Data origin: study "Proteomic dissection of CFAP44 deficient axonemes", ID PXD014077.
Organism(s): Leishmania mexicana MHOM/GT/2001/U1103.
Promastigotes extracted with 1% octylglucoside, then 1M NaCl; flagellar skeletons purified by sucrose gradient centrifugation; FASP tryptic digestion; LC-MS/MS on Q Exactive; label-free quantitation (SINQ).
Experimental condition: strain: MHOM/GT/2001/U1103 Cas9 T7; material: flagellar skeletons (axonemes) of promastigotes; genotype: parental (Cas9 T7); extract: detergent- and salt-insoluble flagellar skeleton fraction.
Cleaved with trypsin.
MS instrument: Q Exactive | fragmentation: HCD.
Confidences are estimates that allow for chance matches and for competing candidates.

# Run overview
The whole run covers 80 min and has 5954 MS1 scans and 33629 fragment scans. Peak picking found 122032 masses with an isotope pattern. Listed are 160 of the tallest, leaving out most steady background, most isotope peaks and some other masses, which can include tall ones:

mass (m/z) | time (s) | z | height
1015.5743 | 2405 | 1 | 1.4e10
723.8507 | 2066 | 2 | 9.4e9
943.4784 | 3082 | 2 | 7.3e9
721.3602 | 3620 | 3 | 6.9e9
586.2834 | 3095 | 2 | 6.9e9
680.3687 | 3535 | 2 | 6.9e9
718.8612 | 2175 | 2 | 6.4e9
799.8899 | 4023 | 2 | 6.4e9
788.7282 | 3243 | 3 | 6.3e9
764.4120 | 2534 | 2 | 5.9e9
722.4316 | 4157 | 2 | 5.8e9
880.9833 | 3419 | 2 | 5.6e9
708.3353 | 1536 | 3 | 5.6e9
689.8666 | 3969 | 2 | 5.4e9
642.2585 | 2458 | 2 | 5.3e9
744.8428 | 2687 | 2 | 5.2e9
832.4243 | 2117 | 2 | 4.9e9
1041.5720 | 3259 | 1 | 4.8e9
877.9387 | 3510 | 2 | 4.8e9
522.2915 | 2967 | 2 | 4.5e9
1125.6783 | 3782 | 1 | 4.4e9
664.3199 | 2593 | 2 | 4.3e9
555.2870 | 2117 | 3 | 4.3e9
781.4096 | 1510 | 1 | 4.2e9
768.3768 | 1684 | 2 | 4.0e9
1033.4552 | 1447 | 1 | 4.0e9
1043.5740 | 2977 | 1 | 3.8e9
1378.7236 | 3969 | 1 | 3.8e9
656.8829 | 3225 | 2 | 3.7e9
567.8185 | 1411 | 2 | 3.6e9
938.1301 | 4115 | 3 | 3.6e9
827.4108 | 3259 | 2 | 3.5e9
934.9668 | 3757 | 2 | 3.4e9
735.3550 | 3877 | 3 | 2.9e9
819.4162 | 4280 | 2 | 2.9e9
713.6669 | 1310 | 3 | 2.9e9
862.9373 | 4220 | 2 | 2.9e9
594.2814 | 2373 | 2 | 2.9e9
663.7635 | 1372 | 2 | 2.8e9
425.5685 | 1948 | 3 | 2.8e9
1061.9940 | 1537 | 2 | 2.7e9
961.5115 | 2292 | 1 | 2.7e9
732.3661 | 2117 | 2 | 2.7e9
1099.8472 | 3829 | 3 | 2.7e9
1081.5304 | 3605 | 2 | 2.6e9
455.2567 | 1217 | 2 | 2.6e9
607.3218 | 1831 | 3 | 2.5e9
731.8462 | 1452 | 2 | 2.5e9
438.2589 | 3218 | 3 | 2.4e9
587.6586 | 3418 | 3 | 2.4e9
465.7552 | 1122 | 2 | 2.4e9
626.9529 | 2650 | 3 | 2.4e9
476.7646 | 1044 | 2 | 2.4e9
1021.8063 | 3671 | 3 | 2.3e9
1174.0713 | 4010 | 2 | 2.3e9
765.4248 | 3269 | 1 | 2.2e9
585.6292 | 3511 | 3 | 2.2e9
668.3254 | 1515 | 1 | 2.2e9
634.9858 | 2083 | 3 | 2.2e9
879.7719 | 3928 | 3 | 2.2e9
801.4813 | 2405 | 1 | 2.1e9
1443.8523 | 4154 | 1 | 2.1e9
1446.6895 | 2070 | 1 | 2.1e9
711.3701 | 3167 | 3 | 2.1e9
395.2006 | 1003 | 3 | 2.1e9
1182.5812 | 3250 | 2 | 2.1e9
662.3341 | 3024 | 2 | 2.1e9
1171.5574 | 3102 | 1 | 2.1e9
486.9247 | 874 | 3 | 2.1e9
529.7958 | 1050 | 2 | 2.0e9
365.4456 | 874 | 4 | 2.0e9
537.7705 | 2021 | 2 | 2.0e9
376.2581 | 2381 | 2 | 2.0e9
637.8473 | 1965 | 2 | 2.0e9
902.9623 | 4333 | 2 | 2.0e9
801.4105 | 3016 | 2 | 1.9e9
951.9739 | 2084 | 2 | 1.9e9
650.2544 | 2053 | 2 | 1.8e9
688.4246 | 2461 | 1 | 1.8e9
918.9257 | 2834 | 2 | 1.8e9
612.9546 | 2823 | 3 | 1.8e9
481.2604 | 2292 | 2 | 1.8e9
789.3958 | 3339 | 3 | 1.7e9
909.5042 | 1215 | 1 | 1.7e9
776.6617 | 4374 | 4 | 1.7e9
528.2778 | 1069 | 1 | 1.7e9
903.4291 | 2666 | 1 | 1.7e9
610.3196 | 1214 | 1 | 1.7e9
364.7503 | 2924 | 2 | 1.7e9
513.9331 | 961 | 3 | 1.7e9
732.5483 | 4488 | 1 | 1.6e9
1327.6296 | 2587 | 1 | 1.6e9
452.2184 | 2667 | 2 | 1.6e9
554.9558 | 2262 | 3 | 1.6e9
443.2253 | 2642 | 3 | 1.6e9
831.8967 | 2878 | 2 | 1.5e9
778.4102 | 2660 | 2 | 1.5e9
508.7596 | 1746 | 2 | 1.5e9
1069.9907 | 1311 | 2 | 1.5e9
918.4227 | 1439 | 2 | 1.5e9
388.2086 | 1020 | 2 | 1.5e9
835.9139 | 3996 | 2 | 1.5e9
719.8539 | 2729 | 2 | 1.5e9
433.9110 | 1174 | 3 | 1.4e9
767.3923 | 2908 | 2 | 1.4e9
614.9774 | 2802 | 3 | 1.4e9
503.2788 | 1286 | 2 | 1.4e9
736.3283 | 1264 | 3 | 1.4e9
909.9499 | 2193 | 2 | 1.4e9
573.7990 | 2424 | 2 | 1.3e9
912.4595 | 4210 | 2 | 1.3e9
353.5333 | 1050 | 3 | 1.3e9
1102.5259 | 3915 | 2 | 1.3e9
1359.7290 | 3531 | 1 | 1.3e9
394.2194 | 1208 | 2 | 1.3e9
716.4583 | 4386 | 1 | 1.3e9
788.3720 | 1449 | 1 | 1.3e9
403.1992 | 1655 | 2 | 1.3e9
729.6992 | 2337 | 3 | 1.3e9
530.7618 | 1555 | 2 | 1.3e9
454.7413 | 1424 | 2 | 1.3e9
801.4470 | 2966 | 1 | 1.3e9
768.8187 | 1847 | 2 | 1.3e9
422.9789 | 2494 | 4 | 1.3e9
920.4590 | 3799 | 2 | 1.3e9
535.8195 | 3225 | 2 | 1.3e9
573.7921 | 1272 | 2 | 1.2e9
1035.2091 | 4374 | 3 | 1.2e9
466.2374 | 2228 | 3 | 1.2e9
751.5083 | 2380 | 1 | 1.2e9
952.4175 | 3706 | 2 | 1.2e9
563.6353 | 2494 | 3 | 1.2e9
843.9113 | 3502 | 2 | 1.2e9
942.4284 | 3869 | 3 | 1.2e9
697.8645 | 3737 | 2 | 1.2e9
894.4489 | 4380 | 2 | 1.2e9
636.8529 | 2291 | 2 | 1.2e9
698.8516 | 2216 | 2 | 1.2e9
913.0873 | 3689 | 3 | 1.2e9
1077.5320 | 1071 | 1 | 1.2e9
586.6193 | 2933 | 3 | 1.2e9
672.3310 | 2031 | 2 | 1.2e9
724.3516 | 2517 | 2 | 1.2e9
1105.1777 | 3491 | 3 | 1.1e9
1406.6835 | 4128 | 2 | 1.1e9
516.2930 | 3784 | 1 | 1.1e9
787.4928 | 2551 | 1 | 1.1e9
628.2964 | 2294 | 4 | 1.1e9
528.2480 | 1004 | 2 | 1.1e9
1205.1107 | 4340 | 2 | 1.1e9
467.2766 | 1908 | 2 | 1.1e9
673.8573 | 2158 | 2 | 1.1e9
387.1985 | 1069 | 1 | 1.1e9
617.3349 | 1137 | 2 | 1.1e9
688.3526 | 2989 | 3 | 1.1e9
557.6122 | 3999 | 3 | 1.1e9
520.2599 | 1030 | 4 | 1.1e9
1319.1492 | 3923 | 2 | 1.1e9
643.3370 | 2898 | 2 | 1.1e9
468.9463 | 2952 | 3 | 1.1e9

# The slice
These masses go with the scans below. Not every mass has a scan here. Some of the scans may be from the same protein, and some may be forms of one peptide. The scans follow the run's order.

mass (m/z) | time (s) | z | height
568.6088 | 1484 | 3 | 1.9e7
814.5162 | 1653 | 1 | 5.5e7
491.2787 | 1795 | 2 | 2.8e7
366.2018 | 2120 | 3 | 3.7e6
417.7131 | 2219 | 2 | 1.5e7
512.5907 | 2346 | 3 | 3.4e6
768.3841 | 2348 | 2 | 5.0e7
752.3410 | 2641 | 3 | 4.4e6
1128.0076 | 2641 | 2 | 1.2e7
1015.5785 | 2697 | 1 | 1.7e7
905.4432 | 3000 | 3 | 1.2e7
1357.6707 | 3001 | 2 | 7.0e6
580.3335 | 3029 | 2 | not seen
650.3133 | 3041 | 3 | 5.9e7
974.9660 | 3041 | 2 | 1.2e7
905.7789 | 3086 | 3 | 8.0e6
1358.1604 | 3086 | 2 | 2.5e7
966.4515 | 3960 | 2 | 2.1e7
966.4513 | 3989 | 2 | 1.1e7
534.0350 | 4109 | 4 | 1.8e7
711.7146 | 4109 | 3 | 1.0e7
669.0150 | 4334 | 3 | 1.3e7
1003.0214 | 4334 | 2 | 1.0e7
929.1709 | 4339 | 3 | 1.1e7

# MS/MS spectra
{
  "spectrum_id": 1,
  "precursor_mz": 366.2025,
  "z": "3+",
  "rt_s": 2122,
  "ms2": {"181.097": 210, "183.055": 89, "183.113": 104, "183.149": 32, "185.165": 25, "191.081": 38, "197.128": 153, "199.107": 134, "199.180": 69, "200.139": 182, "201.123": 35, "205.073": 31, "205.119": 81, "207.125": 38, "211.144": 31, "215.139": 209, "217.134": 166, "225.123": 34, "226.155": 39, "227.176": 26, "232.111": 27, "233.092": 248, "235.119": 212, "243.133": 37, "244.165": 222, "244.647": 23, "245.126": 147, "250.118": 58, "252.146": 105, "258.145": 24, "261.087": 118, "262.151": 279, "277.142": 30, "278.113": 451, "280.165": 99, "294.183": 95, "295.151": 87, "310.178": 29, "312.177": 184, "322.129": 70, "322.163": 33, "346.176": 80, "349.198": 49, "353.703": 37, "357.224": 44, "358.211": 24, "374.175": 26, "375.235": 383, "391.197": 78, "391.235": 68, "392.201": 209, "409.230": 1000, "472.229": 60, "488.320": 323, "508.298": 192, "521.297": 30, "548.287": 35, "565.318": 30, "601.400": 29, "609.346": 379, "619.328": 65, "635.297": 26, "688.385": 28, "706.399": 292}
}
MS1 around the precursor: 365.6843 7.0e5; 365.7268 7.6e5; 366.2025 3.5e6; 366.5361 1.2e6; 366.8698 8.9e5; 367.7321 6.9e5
Peaks accounted for: {"y2 +HR": 312.177, "y3 +P": 409.230, "y3++": 205.119, "y4 +V": 508.298, "y5 +T": 609.346, "y6 +P": 706.399, "y6++": 353.703, "b2 +YN": 278.113, "b3 +L": 391.197, "y2-NH3": 295.151, "y3-NH3": 392.201, "y6-H2O": 688.385, "b2-NH3": 261.087, "b3-NH3": 374.175, "a2": 250.118, "int. PT-H2O": 181.097, "int. TV-H2O": 183.113, "int. LP-CO": 183.149, "int. VP": 197.128, "int. PT": 199.107, "int. TV": 201.123, "int. PH-CO": 207.125, "int. LP": 211.144, "int. PH": 235.119}
Shortlist:
1. YNLPTVPHR, probability 0.99
Protein: DUF1736 domain-containing protein (LMXM_20_0150, E9AUF5)

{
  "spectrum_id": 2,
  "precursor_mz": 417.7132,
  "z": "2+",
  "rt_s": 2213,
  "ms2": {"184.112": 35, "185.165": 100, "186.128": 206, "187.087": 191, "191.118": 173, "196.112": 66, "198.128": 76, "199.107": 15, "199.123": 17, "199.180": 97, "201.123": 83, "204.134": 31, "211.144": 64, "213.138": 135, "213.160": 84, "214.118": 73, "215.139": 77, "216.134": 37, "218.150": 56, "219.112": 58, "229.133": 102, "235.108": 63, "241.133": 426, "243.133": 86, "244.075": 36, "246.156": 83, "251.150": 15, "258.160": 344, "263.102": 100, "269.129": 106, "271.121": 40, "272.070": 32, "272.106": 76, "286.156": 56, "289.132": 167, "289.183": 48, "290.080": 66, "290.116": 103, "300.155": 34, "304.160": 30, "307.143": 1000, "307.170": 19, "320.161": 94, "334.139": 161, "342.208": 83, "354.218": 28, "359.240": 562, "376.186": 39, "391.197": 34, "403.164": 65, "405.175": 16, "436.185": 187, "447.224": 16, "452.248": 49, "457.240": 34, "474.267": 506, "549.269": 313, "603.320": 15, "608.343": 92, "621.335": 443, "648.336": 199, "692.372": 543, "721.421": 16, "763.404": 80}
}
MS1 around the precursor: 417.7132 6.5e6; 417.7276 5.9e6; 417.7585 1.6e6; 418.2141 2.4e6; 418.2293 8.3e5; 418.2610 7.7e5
Peaks accounted for: {"y2 +AR": 246.156, "y3 +I": 359.240, "y4 +D": 474.267, "y6 +SS": 648.336, "y2-NH3": 229.133, "y3-NH3": 342.208, "y4-NH3": 457.240}
Shortlist:
1. WSSDIAR, probability 0.55
2. none of these, probability 0.45
Protein: Integral membrane bound transporter domain-containing protein (LMXM_12_0570, E9ANY5), if the peptide is right

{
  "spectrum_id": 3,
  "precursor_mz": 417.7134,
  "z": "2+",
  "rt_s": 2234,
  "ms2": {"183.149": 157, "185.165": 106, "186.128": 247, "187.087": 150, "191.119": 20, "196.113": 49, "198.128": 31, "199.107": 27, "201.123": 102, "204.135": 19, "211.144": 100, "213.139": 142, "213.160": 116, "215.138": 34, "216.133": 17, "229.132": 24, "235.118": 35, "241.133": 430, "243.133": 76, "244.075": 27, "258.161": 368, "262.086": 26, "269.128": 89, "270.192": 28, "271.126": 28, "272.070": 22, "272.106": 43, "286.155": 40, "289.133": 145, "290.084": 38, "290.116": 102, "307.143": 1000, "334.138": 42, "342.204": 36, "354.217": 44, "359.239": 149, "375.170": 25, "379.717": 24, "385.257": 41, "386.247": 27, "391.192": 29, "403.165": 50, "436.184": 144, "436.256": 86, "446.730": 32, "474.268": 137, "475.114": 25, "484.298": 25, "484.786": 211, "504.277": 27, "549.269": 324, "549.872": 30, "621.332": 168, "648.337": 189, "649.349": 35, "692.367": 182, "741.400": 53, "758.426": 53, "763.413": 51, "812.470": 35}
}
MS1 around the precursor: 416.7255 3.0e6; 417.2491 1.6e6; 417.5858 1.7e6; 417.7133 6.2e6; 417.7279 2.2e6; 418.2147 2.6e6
Peaks accounted for: {"y3 +IAR": 359.239, "y4 +D": 474.268, "y6 +SS": 648.337, "y2-NH3": 229.132}
Shortlist:
1. WSSDIAR, probability 0.40
2. none of these, probability 0.60
Protein: Integral membrane bound transporter domain-containing protein (LMXM_12_0570, E9ANY5), if the peptide is right

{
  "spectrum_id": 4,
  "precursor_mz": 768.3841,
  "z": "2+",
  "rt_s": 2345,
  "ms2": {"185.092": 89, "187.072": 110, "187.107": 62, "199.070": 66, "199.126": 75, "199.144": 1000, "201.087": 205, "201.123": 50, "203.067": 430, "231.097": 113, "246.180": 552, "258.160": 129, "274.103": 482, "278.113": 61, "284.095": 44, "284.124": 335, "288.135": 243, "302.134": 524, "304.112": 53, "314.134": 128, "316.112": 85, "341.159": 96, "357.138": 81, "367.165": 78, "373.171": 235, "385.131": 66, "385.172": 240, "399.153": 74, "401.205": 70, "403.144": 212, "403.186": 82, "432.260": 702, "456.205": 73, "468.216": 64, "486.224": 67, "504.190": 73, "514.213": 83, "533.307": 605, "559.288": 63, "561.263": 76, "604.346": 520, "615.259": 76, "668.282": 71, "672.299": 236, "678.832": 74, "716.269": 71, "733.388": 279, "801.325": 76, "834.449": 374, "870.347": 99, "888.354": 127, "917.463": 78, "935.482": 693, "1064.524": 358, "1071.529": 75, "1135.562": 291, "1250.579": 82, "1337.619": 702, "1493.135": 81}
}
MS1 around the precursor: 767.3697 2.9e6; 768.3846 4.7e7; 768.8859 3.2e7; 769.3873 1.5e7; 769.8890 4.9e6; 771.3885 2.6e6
Peaks accounted for: {"y2 +VK": 246.180, "y3 +W": 432.260, "y4 +T": 533.307, "y5 +A": 604.346, "y6 +E": 733.388, "y8 +TT": 935.482, "y9 +E": 1064.524, "y10 +A": 1135.562, "y11 +D": 1250.579, "y12 +S": 1337.619, "b2 +VV": 199.144, "b4 +SD": 401.205, "y8-H2O": 917.463, "int. DA": 187.072, "int. VS": 187.107, "int. AE": 201.087, "int. SD": 203.067, "int. ET": 231.097, "int. SDA": 274.103, "int. VSD-H2O": 284.124, "int. TW": 288.135, "int. VSD": 302.134, "int. DAE": 316.112, "int. VSDA": 373.171, "int. SDAE": 403.144}
Shortlist:
1. VVSDAETTEATWVK, probability 0.99
Protein: Immunodominant antigen (LMXM_14_0930, E9APT8)

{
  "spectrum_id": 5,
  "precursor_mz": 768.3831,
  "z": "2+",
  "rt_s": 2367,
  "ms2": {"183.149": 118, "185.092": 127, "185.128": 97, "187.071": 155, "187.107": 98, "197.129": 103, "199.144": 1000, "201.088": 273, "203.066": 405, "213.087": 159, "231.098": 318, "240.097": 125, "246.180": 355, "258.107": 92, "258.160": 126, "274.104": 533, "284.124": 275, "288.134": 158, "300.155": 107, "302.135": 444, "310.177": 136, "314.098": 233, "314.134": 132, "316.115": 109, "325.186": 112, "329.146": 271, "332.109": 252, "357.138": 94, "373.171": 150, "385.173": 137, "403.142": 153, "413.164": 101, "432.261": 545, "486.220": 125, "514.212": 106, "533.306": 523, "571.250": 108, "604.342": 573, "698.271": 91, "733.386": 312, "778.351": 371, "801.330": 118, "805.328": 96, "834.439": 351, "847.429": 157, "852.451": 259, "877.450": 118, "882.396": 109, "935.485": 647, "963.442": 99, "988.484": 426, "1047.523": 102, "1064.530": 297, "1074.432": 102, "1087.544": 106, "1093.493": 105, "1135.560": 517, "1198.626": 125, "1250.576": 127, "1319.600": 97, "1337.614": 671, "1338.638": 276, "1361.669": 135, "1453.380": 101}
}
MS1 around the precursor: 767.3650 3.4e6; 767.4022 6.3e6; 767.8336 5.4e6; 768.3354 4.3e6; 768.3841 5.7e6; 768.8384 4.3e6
Same precursor as scan 4 and at about the same time. The peaks in common include that scan's y4, y5, y6, y8, y9, y10, y11 and y12.
Peaks accounted for: {"y2 +VK": 246.180, "y3 +W": 432.261, "y4 +T": 533.306, "y5 +A": 604.342, "y6 +E": 733.386, "y7 +T": 834.439, "y8 +T": 935.485, "y9 +E": 1064.530, "y10 +A": 1135.560, "y11 +D": 1250.576, "y12 +S": 1337.614, "b2 +VV": 199.144, "y12-H2O": 1319.600, "int. DA": 187.071, "int. VS": 187.107, "int. AE": 201.088, "int. SD": 203.066, "int. ET-H2O": 213.087, "int. ET": 231.098, "int. SDA": 274.104, "int. VSD-H2O": 284.124, "int. TW": 288.134, "int. VSD": 302.135, "int. DAE": 316.115, "int. VSDA": 373.171, "int. SDAE": 403.142}
Shortlist:
1. VVSDAETTEATWVK, probability 0.99
Protein: Immunodominant antigen (LMXM_14_0930, E9APT8)

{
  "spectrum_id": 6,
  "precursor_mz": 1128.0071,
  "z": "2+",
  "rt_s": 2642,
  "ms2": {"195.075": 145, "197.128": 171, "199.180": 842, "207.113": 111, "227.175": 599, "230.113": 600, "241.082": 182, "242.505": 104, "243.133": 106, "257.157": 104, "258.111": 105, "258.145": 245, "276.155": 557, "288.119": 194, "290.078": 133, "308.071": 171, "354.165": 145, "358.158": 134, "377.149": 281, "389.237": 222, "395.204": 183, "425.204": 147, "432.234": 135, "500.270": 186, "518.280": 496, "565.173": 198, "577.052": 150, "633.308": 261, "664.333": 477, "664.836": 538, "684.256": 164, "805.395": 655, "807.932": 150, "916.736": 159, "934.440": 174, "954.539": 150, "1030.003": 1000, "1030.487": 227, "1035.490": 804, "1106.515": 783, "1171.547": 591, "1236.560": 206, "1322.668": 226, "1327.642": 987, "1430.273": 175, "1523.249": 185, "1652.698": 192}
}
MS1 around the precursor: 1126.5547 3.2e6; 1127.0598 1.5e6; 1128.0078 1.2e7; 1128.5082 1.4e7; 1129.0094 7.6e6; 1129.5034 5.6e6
Peaks accounted for: {"y2 +EK": 276.155, "y3 +L": 389.237, "y4 +E": 518.280, "y5 +D": 633.308, "y7 +TA": 805.395, "y8 +E": 934.440, "y9 +T": 1035.490, "y10 +A": 1106.515, "y14": 1652.698, "b2 +LI": 227.175, "y2-H2O": 258.145, "y4-H2O": 500.270, "a2": 199.180, "int. TQ": 230.113, "int. EL": 243.133, "int. TAD": 288.119, "int. C[+57.0215]E": 290.078, "int. M[+15.9949]C[+57.0215]": 308.071, "int. DEL": 358.158, "int. TQM[+15.9949]": 377.149, "int. QM[+15.9949]C[+57.0215]E": 565.173}
Shortlist:
1. LITQM[+15.9949]C[+57.0215]EQEATETADELEK, probability 0.99
Protein: Immunodominant antigen (LMXM_14_0930, E9APT8)

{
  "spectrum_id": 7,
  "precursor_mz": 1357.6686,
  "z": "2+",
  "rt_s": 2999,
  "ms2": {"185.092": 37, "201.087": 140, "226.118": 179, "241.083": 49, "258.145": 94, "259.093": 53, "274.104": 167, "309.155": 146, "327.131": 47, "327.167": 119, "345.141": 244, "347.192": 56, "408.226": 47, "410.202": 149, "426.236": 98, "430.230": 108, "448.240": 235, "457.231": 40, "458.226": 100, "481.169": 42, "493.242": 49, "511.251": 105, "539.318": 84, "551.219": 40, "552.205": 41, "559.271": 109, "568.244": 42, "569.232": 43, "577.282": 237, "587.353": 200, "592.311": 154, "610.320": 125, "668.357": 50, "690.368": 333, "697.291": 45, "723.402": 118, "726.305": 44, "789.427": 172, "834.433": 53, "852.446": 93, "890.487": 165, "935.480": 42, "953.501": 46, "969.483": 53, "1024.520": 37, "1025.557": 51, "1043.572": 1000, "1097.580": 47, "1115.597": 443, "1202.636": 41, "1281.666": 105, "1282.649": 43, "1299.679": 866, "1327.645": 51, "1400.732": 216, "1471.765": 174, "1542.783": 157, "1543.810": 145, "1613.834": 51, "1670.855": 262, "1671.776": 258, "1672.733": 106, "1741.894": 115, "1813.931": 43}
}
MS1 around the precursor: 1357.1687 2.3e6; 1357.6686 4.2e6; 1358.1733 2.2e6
Peaks accounted for: {"y3 +AEK": 347.192, "y4 +T": 448.240, "y5 +E": 577.282, "y6 +I": 690.368, "y7 +V": 789.427, "y8 +T": 890.487, "y10 +PQ": 1115.597, "y11 +S": 1202.636, "y12 +P": 1299.679, "y13 +T": 1400.732, "y14 +A": 1471.765, "y15 +A": 1542.783, "y16 +A": 1613.834, "y17 +G": 1670.855, "y18 +A": 1741.894, "b3 +SGE": 274.104, "b4 +A": 345.141, "b5 +I": 458.226, "y2-H2O": 258.145, "y4-H2O": 430.230, "y5-H2O": 559.271, "y10-H2O": 1097.580, "y12-H2O": 1281.666, "y12-NH3": 1282.649, "b4-H2O": 327.131, "b8-NH3": 726.305, "int. PS": 185.092, "int. EA": 201.087, "int. PQ": 226.118, "int. PQT-H2O": 309.155, "int. PQT": 327.167, "int. PSPQ": 410.202, "int. PQTV": 426.236, "int. PSPQT": 511.251, "int. PQTVI": 539.318, "int. PSPQTV": 610.320, "int. PQTVIE": 668.357}
Shortlist:
1. SGEAIGNNGTAAGAAATPSPQTVIETAEK picked at isotope +1, probability 0.85
2. SGEAIGNN[+0.9840]GTAAGAAATPSPQTVIETAEK, probability 0.15
Protein: Immunodominant antigen (LMXM_14_0930, E9APT8)

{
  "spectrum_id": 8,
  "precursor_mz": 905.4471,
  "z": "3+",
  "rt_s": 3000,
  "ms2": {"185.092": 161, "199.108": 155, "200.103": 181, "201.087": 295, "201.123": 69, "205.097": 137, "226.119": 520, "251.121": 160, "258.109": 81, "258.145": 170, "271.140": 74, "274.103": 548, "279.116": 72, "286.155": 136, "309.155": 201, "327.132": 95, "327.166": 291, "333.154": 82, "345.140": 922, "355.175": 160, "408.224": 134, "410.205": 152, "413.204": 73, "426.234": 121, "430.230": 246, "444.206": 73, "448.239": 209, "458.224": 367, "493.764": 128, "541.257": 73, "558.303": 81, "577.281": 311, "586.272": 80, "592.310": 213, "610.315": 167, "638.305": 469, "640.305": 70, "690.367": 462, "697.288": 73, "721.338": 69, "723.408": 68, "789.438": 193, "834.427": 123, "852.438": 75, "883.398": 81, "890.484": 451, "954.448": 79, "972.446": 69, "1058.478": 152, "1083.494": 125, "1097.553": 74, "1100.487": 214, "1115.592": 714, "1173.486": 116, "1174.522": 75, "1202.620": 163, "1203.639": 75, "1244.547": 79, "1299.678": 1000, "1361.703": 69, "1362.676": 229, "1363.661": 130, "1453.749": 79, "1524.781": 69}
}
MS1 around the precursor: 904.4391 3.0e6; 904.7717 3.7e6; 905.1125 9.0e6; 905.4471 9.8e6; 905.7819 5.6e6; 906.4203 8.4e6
Peaks accounted for: {"y4": 448.239, "y5 +E": 577.281, "y6 +I": 690.367, "y7 +V": 789.438, "y8 +T": 890.484, "y10 +PQ": 1115.592, "y10++": 558.303, "y11 +S": 1202.620, "y12 +P": 1299.678, "b3 +SGE": 274.103, "b4 +A": 345.140, "b5 +I": 458.224, "b11": 972.446, "b13 +AG": 1100.487, "y2-H2O": 258.145, "y4-H2O": 430.230, "y14-H2O": 1453.749, "y15-H2O": 1524.781, "b4-H2O": 327.132, "b10-H2O": 883.398, "int. PS": 185.092, "int. TP": 199.108, "int. AAG": 200.103, "int. EA": 201.087, "int. TV": 201.123, "int. PQ": 226.119, "int. GEA": 258.109, "int. AAGA": 271.140, "int. PQT-H2O": 309.155, "int. PQT": 327.166, "int. PSPQ": 410.205, "int. PQTV": 426.234, "int. PSPQTV": 610.315}
Shortlist:
1. SGEAIGNNGTAAGAAATPSPQTVIETAEK picked at isotope +1, probability 0.90
Protein: Immunodominant antigen (LMXM_14_0930, E9APT8)

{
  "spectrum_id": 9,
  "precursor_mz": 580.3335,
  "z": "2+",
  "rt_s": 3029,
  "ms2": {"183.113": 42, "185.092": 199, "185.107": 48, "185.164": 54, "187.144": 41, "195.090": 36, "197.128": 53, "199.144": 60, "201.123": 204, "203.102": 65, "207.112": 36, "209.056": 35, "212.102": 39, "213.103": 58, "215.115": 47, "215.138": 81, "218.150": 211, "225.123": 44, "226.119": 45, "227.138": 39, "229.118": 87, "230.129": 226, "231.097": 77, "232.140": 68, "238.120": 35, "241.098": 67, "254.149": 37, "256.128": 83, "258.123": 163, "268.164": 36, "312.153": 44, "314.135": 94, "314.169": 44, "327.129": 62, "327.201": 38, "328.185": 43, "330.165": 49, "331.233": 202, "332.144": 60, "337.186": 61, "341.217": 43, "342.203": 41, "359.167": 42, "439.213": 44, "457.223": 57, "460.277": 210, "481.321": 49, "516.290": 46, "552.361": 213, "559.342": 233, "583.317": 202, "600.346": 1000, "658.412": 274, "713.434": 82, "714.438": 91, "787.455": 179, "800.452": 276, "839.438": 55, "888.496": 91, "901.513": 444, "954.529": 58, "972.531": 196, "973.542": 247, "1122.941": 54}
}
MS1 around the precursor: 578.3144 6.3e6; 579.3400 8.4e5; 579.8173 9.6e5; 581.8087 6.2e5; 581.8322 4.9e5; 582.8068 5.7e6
Peaks accounted for: {"y2 +AK": 218.150, "y3 +L": 331.233, "y4 +E": 460.277, "y5 +V": 559.342, "y6 +V": 658.412, "y7 +E": 787.455, "y8 +T": 888.496, "y2-NH3": 201.123, "y9-NH3": 972.531, "b3-H2O": 254.149, "int. TEV-H2O": 312.153, "int. TTE-H2O": 314.135, "int. ELA": 314.169, "int. EVV": 328.185, "int. TEV": 330.165, "int. TTE": 332.144, "int. VEL": 342.203}
Shortlist:
1. GLTTEVVELAK, probability 0.99
Protein: DUF1736 domain-containing protein (LMXM_20_0150, E9AUF5)

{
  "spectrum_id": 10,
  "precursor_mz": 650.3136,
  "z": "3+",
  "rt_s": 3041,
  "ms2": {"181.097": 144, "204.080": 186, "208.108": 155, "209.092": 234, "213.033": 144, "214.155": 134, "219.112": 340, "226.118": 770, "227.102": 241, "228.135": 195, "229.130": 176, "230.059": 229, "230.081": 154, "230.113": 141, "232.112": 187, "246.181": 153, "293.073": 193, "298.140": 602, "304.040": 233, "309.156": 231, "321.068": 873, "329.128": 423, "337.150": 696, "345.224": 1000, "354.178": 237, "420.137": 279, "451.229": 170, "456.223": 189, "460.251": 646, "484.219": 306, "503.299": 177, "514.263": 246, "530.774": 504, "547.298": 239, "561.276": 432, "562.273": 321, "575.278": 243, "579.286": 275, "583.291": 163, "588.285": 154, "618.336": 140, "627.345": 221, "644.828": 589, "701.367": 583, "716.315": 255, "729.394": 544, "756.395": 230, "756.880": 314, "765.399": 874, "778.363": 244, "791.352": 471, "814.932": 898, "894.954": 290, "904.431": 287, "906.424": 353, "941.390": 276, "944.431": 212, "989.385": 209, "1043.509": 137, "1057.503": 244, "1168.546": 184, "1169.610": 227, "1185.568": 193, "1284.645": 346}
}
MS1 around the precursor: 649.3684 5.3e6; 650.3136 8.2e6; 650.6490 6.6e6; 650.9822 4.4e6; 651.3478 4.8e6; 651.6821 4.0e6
Peaks accounted for: {"y3 +VAR": 345.224, "y4 +D": 460.251, "y5 +D": 575.278, "y7 +SE": 791.352, "y8 +L": 904.431, "y9++ +R": 530.774, "y10++ +D": 588.285, "y11++ +L": 644.828, "y12++ +L": 701.367, "y13++ +Q": 765.399, "y14++ +V": 814.932, "y15++ +C[+57.0215]": 894.954, "b2 +C[+57.0215]C[+57.0215]": 321.068, "b3 +V": 420.137, "y2-NH3": 229.130, "y9-NH3": 1043.509, "y10-H2O++": 579.286, "y13-H2O++": 756.395, "y13-NH3++": 756.880, "a2": 293.073, "int. VQ": 228.135}
Shortlist:
1. C[+57.0215]C[+57.0215]VQLLDRLSEDDVAR, probability 0.99
Protein: Immunodominant antigen (LMXM_14_0930, E9APT8)

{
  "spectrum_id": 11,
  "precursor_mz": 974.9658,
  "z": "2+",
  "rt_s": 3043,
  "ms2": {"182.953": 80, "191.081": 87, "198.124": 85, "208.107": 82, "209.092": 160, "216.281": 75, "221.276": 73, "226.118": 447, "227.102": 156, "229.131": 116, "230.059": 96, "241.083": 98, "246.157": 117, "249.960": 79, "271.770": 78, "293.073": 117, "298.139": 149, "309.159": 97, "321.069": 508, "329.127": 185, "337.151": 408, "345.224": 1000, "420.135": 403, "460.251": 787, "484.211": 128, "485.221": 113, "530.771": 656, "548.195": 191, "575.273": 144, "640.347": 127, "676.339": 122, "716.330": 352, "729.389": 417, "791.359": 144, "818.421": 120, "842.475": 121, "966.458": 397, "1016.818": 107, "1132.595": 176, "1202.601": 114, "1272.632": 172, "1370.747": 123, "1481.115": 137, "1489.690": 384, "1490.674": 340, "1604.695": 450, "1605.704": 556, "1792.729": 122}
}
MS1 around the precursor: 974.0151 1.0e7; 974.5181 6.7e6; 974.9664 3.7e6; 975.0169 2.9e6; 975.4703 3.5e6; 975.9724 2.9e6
Same neutral mass as scan 10, at another charge and at about the same time. Shared peaks include scan 10's b2, b3, y3, y4, y5, y7 and y9++.
Peaks accounted for: {"y2 +AR": 246.157, "y3 +V": 345.224, "y4 +D": 460.251, "y5 +D": 575.273, "y7 +SE": 791.359, "y9++ +RL": 530.771, "b2 +C[+57.0215]C[+57.0215]": 321.069, "b3 +V": 420.135, "b4 +Q": 548.195, "b12": 1489.690, "b13 +D": 1604.695, "y2-NH3": 229.131, "a2": 293.073, "precursor-NH3++": 966.458, "b13 13C": 1605.704}
Shortlist:
1. C[+57.0215]C[+57.0215]VQLLDRLSEDDVAR, probability 0.99
Protein: Immunodominant antigen (LMXM_14_0930, E9APT8)

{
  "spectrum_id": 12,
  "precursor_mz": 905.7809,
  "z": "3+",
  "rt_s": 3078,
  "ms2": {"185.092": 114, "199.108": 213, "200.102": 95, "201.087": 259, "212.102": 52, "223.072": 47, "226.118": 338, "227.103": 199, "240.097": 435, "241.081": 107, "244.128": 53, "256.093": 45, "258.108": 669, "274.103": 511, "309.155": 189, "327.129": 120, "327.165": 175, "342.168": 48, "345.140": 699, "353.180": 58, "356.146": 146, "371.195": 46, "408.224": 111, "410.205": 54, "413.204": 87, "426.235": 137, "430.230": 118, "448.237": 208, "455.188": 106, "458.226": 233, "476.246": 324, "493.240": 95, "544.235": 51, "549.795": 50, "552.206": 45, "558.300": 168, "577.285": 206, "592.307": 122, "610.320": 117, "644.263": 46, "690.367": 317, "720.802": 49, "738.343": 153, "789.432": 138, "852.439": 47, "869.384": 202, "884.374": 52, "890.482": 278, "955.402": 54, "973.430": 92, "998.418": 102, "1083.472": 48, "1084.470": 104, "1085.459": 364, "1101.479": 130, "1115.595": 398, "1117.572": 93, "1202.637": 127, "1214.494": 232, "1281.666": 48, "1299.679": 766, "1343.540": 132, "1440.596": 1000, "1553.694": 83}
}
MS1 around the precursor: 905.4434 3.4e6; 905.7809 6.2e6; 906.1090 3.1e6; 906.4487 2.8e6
Peaks accounted for: {"y4": 448.237, "y5 +E": 577.285, "y6 +I": 690.367, "y7 +V": 789.432, "y8 +T": 890.482, "y10 +PQ": 1115.595, "y10++": 558.300, "y11 +S": 1202.637, "y12 +P": 1299.679, "b3 +SGE": 274.103, "b4 +A": 345.140, "b5 +I": 458.226, "b11": 973.430, "b13 +AG": 1101.479, "y4-H2O": 430.230, "y10-NH3++": 549.795, "y12-H2O": 1281.666, "b3-H2O": 256.093, "b4-H2O": 327.129, "b10-H2O": 884.374, "b11-H2O": 955.402, "b13-H2O": 1083.472, "int. PS": 185.092, "int. TP": 199.108, "int. AAG": 200.102, "int. EA": 201.087, "int. PQ": 226.118, "int. GEA-H2O": 240.097, "int. TAA": 244.128, "int. GEA": 258.108, "int. PQT-H2O": 309.155, "int. PQT": 327.165, "int. GEAI": 371.195, "int. PSPQ": 410.205, "int. PQTV": 426.235, "int. PSPQTV": 610.320, "b13-H2O 13C": 1084.470}
Shortlist:
1. SGEAIGNN[+0.9840]GTAAGAAATPSPQTVIETAEK picked at isotope +1, probability 0.75
2. SGEAIGN[+0.9840]NGTAAGAAATPSPQTVIETAEK picked at isotope +1, probability 0.15
Protein: Immunodominant antigen (LMXM_14_0930, E9APT8)

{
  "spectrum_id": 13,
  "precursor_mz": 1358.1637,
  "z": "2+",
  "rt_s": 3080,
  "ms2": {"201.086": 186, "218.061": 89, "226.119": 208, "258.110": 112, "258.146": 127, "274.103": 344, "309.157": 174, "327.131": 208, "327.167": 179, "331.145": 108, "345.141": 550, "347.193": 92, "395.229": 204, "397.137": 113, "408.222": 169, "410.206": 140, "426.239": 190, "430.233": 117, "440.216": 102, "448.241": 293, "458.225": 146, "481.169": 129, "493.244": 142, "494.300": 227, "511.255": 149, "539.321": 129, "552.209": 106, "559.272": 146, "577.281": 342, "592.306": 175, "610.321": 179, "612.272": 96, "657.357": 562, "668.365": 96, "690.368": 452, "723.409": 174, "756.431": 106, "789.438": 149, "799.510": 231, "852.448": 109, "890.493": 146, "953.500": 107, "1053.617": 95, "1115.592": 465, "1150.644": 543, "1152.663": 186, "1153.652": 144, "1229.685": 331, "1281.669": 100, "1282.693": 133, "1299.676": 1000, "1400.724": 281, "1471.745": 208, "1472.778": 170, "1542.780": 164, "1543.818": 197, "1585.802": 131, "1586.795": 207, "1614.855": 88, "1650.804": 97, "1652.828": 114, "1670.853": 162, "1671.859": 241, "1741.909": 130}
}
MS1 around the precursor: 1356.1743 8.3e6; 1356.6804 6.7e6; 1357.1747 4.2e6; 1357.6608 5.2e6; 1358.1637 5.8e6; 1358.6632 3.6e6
Peaks accounted for: {"y3 +AEK": 347.193, "y4 +T": 448.241, "y5 +E": 577.281, "y6 +I": 690.368, "y7 +V": 789.438, "y8 +T": 890.493, "y10 +PQ": 1115.592, "y12 +PS": 1299.676, "y13 +T": 1400.724, "y14 +A": 1471.745, "y15 +A": 1542.780, "y17 +GA": 1670.853, "y18 +A": 1741.909, "b3 +SGE": 274.103, "b4 +A": 345.141, "b5 +I": 458.225, "y2-H2O": 258.146, "y4-H2O": 430.233, "y5-H2O": 559.272, "y12-H2O": 1281.669, "y17-H2O": 1652.828, "b4-H2O": 327.131, "b5-H2O": 440.216, "b7-NH3": 612.272, "int. EA": 201.086, "int. PQ": 226.119, "int. GEA": 258.110, "int. PQT-H2O": 309.157, "int. PQT": 327.167, "int. PSPQ": 410.206, "int. PSPQT": 511.255, "int. PQTVI": 539.321, "int. PSPQTV": 610.321, "int. PQTVIE": 668.365, "y17 13C": 1671.859}
Shortlist:
1. SGEAIGNN[+0.9840]GTAAGAAATPSPQTVIETAEK picked at isotope +1, probability 0.70
2. SGEAIGN[+0.9840]NGTAAGAAATPSPQTVIETAEK picked at isotope +1, probability 0.15
3. none of these, probability 0.15
Protein: Immunodominant antigen (LMXM_14_0930, E9APT8)

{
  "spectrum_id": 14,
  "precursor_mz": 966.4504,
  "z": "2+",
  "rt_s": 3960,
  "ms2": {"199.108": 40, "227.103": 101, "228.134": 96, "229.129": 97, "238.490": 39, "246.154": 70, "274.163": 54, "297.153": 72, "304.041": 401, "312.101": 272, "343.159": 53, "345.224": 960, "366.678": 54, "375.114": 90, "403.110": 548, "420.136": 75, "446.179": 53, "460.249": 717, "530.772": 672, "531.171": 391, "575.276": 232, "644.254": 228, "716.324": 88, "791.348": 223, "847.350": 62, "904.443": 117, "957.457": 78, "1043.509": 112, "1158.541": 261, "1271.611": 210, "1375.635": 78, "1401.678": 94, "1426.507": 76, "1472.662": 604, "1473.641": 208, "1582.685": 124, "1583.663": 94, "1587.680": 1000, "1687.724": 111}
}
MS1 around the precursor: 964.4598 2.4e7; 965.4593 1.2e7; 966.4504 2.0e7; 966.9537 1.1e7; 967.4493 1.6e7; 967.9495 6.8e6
Compared with scan 11, this peptide measures about 17.03 Da lighter. Recurring here: that scan's y2, y3, y4, y5, y7 and y9++. Moved by the same mass: that scan's b2 to 304.041, b3 to 403.110, b4 to 531.171, b12 to 1472.662, b13 to 1587.680.
Peaks accounted for: {"y2 +AR": 246.154, "y3 +V": 345.224, "y4 +D": 460.249, "y5 +D": 575.276, "y7 +SE": 791.348, "y8 +L": 904.443, "y9++ +R": 530.772, "b2 +C[+39.9949]C[+57.0215]": 304.041, "b3 +V": 403.110, "b4 +Q": 531.171, "b5 +L": 644.254, "b12": 1472.662, "b13 +D": 1587.680, "y2-NH3": 229.129, "y9-NH3": 1043.509, "y10-NH3": 1158.541, "y11-NH3": 1271.611, "a3": 375.114, "precursor-H2O++": 957.457, "int. VQ": 228.134}
Shortlist:
1. C[+39.9949]C[+57.0215]VQLLDRLSEDDVAR, probability 0.90
Protein: Immunodominant antigen (LMXM_14_0930, E9APT8)

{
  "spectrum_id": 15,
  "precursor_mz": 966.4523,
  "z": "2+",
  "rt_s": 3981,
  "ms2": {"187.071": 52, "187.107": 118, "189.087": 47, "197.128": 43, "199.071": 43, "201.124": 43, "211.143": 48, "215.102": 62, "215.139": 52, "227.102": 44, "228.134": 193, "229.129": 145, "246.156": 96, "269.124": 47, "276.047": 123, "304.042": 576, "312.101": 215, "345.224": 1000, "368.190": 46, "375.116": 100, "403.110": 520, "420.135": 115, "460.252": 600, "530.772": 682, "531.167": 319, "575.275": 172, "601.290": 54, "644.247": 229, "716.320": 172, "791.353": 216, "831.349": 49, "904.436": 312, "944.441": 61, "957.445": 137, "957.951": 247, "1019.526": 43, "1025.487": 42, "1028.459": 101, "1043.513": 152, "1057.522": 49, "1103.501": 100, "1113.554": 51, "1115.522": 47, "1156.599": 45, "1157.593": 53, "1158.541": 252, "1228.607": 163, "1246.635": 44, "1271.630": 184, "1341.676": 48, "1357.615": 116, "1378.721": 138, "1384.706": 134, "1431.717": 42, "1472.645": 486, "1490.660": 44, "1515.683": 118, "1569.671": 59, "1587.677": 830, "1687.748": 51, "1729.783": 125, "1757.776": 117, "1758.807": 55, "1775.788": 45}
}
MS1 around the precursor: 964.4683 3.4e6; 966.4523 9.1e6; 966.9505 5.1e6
Same precursor as scan 14 and at about the same time. The peaks in common include scan 14's b13, y2, y3, y4, y5, y7, y8 and y9++.
Peaks accounted for: {"y2 +AR": 246.156, "y3 +V": 345.224, "y4 +D": 460.252, "y5 +D": 575.275, "y7 +SE": 791.353, "y8 +L": 904.436, "y9++ +R": 530.772, "b2 +C[+39.9949]C[+57.0215]": 304.042, "b3 +V": 403.110, "b4 +Q": 531.167, "b5 +L": 644.247, "b8 +LDR": 1028.459, "b11 +LSE": 1357.615, "b12 +D": 1472.645, "b13 +D": 1587.677, "b15 +VA": 1757.776, "y2-NH3": 229.129, "y9-NH3": 1043.513, "y10-NH3": 1158.541, "y11-NH3": 1271.630, "y12-NH3": 1384.706, "b13-H2O": 1569.671, "a2": 276.047, "a3": 375.116, "a15": 1729.783, "precursor-H2O++": 957.445, "int. DV-CO": 187.107, "int. LS": 201.124, "int. DV": 215.102, "int. VQ": 228.134, "precursor-H2O++ 13C": 957.951}
Shortlist:
1. C[+39.9949]C[+57.0215]VQLLDRLSEDDVAR, probability 0.90
Protein: Immunodominant antigen (LMXM_14_0930, E9APT8)

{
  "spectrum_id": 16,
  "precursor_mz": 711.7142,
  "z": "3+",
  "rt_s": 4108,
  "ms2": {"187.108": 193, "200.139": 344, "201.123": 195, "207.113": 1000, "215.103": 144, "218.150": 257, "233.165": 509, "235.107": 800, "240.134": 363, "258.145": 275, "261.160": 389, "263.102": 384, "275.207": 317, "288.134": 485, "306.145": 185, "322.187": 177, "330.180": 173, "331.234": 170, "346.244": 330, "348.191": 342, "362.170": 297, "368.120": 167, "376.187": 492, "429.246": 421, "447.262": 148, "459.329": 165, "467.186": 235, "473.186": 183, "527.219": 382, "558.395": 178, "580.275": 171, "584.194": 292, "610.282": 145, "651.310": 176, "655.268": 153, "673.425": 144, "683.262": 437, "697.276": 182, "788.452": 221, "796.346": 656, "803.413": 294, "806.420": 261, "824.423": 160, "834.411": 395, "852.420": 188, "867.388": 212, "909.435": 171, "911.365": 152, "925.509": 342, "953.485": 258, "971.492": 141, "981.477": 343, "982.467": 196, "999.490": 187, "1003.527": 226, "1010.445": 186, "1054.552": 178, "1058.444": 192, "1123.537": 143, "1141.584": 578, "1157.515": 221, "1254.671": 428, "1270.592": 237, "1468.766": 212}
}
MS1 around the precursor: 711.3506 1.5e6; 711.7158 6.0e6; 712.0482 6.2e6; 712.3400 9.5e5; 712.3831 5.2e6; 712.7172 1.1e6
Peaks accounted for: {"y2 +KK": 275.207, "y3 +A": 346.244, "y4 +I": 459.329, "y5 +V": 558.395, "y6 +D": 673.425, "y7 +D": 788.452, "y8 +H": 925.509, "y9 +E": 1054.552, "y10 +S": 1141.584, "y11 +L": 1254.671, "y13 +DV": 1468.766, "b3 +VAS": 258.145, "b3-H2O": 240.134, "int. ASF-H2O": 288.134, "int. ASF": 306.145, "int. SFL-H2O": 330.180, "int. SFL": 348.191, "int. FDV": 362.170, "int. HDD": 368.120, "int. LFD": 376.187, "int. HDDV": 467.186}
Shortlist:
1. VASFLFDVLSEHDDVIAKK, probability 0.98
Protein: Immunodominant antigen (LMXM_14_0930, E9APT8)

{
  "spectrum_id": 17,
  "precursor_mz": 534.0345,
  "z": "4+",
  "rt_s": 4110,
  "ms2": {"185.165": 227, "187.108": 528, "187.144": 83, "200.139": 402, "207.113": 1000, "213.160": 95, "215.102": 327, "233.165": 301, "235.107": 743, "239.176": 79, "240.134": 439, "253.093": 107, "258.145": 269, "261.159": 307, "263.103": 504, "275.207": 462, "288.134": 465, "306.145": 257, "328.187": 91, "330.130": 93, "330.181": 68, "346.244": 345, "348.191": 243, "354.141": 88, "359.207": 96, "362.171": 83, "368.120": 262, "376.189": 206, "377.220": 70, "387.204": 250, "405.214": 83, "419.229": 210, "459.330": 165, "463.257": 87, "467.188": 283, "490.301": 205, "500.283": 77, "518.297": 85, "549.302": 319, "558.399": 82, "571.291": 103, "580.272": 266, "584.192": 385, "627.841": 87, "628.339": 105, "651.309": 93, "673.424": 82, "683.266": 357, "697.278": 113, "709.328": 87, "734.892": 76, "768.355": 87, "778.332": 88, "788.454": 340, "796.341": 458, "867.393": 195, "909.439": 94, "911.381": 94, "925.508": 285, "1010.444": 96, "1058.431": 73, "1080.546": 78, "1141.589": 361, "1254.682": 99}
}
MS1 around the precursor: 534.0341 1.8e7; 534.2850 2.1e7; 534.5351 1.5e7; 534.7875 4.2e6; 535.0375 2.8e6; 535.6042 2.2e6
The same neutral mass as scan 16, at another charge and at about the same time. The peaks in common include scan 16's y3, y4, y5, y6, y7, y8, y10 and y11.
Peaks accounted for: {"y2 +KK": 275.207, "y3 +A": 346.244, "y4 +I": 459.330, "y5 +V": 558.399, "y6 +D": 673.424, "y7 +D": 788.454, "y8 +H": 925.508, "y8++": 463.257, "y10 +SE": 1141.589, "y10++": 571.291, "y11 +L": 1254.682, "y11++": 627.841, "y13++ +DV": 734.892, "b3 +VAS": 258.145, "b4 +F": 405.214, "b5 +L": 518.297, "b3-H2O": 240.134, "b4-H2O": 387.204, "b5-H2O": 500.283, "a4": 377.220, "a5": 490.301, "int. ASF-H2O": 288.134, "int. ASF": 306.145, "int. DVL": 328.187, "int. DDV": 330.130, "int. SFL-H2O": 330.181, "int. SFL": 348.191, "int. SEH": 354.141, "int. FDV": 362.171, "int. HDD": 368.120, "int. LFD": 376.189, "int. ASFL": 419.229, "int. HDDV": 467.188, "y11++ 13C": 628.339}
Shortlist:
1. VASFLFDVLSEHDDVIAKK, probability 0.99
Protein: Immunodominant antigen (LMXM_14_0930, E9APT8)

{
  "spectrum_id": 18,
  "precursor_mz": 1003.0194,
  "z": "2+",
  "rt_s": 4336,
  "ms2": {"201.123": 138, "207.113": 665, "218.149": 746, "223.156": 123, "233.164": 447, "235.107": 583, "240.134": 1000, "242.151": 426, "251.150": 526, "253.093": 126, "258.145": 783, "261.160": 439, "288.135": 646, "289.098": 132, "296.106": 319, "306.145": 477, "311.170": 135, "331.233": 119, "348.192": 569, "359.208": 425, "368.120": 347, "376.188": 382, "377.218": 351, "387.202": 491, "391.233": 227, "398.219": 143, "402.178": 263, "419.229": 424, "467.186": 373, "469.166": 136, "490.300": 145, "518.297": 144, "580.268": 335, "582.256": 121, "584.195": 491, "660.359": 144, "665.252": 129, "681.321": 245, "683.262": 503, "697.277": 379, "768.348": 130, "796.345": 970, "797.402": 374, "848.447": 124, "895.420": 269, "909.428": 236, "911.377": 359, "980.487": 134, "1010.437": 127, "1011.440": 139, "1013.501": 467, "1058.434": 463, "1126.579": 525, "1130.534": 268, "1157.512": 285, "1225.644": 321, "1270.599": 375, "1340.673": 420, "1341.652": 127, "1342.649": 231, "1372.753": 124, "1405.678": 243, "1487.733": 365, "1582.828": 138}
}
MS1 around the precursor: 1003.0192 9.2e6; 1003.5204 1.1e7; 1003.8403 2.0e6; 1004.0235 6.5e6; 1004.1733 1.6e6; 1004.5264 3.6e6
Compared with scan 17, the neutral mass is about 128.08 Da lighter. The peaks in common include that scan's b3 and b5. Shifted by that mass: that scan's y7 to 660.359 (y6 here), y10 to 1013.501 (y9 here), y11 to 1126.579 (y10 here).
Peaks accounted for: {"y2 +AK": 218.149, "y3 +I": 331.233, "y6 +DDV": 660.359, "y7 +H": 797.402, "y9 +SE": 1013.501, "y10 +L": 1126.579, "y11 +V": 1225.644, "y12 +D": 1340.673, "y13 +F": 1487.733, "b3 +VAS": 258.145, "b5 +FL": 518.297, "y2-NH3": 201.123, "y8-NH3": 909.428, "y14-H2O": 1582.828, "b3-H2O": 240.134, "b4-H2O": 387.202, "a5": 490.300, "int. ASF-H2O": 288.135, "int. ASF": 306.145, "int. SFL": 348.192, "int. HDD": 368.120, "int. LFD": 376.188, "int. ASFL": 419.229, "int. HDDV": 467.186, "int. SEHD": 469.166}
Shortlist:
1. VASFLFDVLSEHDDVIAK, probability 0.99
Protein: Immunodominant antigen (LMXM_14_0930, E9APT8)

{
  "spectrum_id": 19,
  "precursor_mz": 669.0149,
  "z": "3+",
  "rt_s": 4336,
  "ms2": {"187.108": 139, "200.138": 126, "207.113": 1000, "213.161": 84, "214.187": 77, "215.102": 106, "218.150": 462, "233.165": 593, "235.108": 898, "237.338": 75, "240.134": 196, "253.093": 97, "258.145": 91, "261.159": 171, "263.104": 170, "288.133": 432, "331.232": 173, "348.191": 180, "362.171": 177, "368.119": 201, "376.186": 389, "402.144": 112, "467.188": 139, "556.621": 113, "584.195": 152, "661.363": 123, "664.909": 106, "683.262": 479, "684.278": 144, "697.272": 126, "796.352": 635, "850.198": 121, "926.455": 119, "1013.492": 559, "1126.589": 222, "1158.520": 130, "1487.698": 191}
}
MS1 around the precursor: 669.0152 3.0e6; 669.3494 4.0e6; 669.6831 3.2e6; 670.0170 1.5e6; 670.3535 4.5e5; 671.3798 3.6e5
The same neutral mass as scan 18, in a different charge state and at about the same time. Recurring here: scan 18's b3, y2, y3, y9 and y10.
Peaks accounted for: {"y2 +AK": 218.150, "y3 +I": 331.232, "y8": 926.455, "y9 +S": 1013.492, "y10 +L": 1126.589, "b3 +VAS": 258.145, "y2-H2O": 200.138, "b3-H2O": 240.134}
Shortlist:
1. VASFLFDVLSEHDDVIAK, probability 0.90
Protein: Immunodominant antigen (LMXM_14_0930, E9APT8)

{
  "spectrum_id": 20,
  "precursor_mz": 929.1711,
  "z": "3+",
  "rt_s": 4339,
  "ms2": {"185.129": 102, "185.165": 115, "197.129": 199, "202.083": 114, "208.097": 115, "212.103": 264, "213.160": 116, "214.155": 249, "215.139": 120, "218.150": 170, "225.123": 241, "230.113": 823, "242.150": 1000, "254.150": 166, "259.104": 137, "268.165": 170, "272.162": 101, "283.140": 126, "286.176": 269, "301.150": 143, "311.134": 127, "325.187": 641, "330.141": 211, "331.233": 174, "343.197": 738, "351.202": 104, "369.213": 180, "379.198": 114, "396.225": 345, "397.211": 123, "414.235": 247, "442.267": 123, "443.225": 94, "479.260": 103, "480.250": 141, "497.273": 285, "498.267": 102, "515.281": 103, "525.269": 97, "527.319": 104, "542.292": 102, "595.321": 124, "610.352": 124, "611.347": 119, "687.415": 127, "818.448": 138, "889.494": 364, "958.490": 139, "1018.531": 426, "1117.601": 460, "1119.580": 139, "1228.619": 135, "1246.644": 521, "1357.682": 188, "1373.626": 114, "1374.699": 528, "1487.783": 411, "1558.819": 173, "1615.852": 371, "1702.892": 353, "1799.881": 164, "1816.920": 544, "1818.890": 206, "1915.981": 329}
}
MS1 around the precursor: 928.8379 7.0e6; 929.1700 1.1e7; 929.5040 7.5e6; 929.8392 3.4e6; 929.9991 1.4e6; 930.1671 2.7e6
Peaks accounted for: {"y2 +AK": 218.150, "y3 +L": 331.233, "y6 +RAE": 687.415, "y7 +M": 818.448, "y8 +A": 889.494, "y9 +E": 1018.531, "y10 +V": 1117.601, "y11 +E": 1246.644, "y12 +Q": 1374.699, "y13 +L": 1487.783, "y14 +A": 1558.819, "y15 +G": 1615.852, "y16 +S": 1702.892, "y17 +N": 1816.920, "y18 +V": 1915.981, "y18++": 958.490, "b2 +LQ": 242.150, "b3 +T": 343.197, "b4 +A": 414.235, "b5 +L": 527.319, "y4-H2O": 442.267, "y11-H2O": 1228.619, "y12-NH3": 1357.682, "y17-NH3": 1799.881, "b2-NH3": 225.123, "b3-H2O": 325.187, "b4-H2O": 396.225, "b4-NH3": 397.211, "b6-H2O": 610.352, "b6-NH3": 611.347, "a2": 214.155, "int. AL": 185.129, "int. IV-CO": 185.165, "int. LT-H2O": 197.129, "int. NS": 202.083, "int. QT-H2O": 212.103, "int. IV": 213.160, "int. LT": 215.139, "int. QT": 230.113, "int. NSG": 259.104, "int. TAL-H2O": 268.165, "int. QTA-H2O": 283.140, "int. TAL": 286.176, "int. QTA": 301.150, "int. NSGA": 330.141}
Shortlist:
1. LQTALTQIVNSGALQEVEAMRAELAK picked at isotope +1, probability 0.99
Protein: Immunodominant antigen (LMXM_14_0930, E9APT8)

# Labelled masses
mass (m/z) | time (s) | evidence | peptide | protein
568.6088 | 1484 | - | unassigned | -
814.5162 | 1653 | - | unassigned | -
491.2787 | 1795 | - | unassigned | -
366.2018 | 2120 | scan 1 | YNLPTVPHR | DUF1736 domain-containing protein (E9AUF5)
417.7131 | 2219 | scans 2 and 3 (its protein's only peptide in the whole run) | WSSDIAR (uncertain) | Integral membrane bound transporter domain-containing protein (E9ANY5), if the peptide is right (rests on one peptide)
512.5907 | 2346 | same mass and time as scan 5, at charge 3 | VVSDAETTEATWVK | Immunodominant antigen (E9APT8)
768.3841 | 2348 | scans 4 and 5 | VVSDAETTEATWVK | Immunodominant antigen (E9APT8)
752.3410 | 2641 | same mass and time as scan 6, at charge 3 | LITQM[+15.9949]C[+57.0215]EQEATETADELEK | Immunodominant antigen (E9APT8)
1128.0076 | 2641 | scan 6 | LITQM[+15.9949]C[+57.0215]EQEATETADELEK | Immunodominant antigen (E9APT8)
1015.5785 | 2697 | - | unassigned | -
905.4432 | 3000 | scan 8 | SGEAIGNNGTAAGAAATPSPQTVIETAEK picked at isotope +1 | Immunodominant antigen (E9APT8)
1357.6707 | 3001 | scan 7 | SGEAIGNNGTAAGAAATPSPQTVIETAEK picked at isotope +1 | Immunodominant antigen (E9APT8)
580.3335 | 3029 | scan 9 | GLTTEVVELAK | DUF1736 domain-containing protein (E9AUF5)
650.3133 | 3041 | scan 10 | C[+57.0215]C[+57.0215]VQLLDRLSEDDVAR | Immunodominant antigen (E9APT8)
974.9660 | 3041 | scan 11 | C[+57.0215]C[+57.0215]VQLLDRLSEDDVAR | Immunodominant antigen (E9APT8)
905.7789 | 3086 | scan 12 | SGEAIGNN[+0.9840]GTAAGAAATPSPQTVIETAEK picked at isotope +1 (uncertain) | Immunodominant antigen (E9APT8)
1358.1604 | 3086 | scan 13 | SGEAIGNN[+0.9840]GTAAGAAATPSPQTVIETAEK picked at isotope +1 (uncertain) | Immunodominant antigen (E9APT8)
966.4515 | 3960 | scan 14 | C[+39.9949]C[+57.0215]VQLLDRLSEDDVAR | Immunodominant antigen (E9APT8)
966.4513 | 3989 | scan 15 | C[+39.9949]C[+57.0215]VQLLDRLSEDDVAR | Immunodominant antigen (E9APT8)
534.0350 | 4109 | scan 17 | VASFLFDVLSEHDDVIAKK | Immunodominant antigen (E9APT8)
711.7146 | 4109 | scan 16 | VASFLFDVLSEHDDVIAKK | Immunodominant antigen (E9APT8)
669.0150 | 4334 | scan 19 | VASFLFDVLSEHDDVIAK | Immunodominant antigen (E9APT8)
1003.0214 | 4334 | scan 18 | VASFLFDVLSEHDDVIAK | Immunodominant antigen (E9APT8)
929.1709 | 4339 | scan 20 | LQTALTQIVNSGALQEVEAMRAELAK picked at isotope +1 | Immunodominant antigen (E9APT8)

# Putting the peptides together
- Scans 1 and 9: 2 peptides of DUF1736 domain-containing protein (LMXM_20_0150, E9AUF5). These scans cover residues 546-556 and 775-783 of its 908 residues.
- Scans 4, 5, 6, 7, 8, 10, 11, 12, 13, 14, 15, 16, 17, 18, 19 and 20: 7 peptides of Immunodominant antigen (LMXM_14_0930, E9APT8). These scans cover residues 671-696, 703-731 and 753-820 of its 859 residues.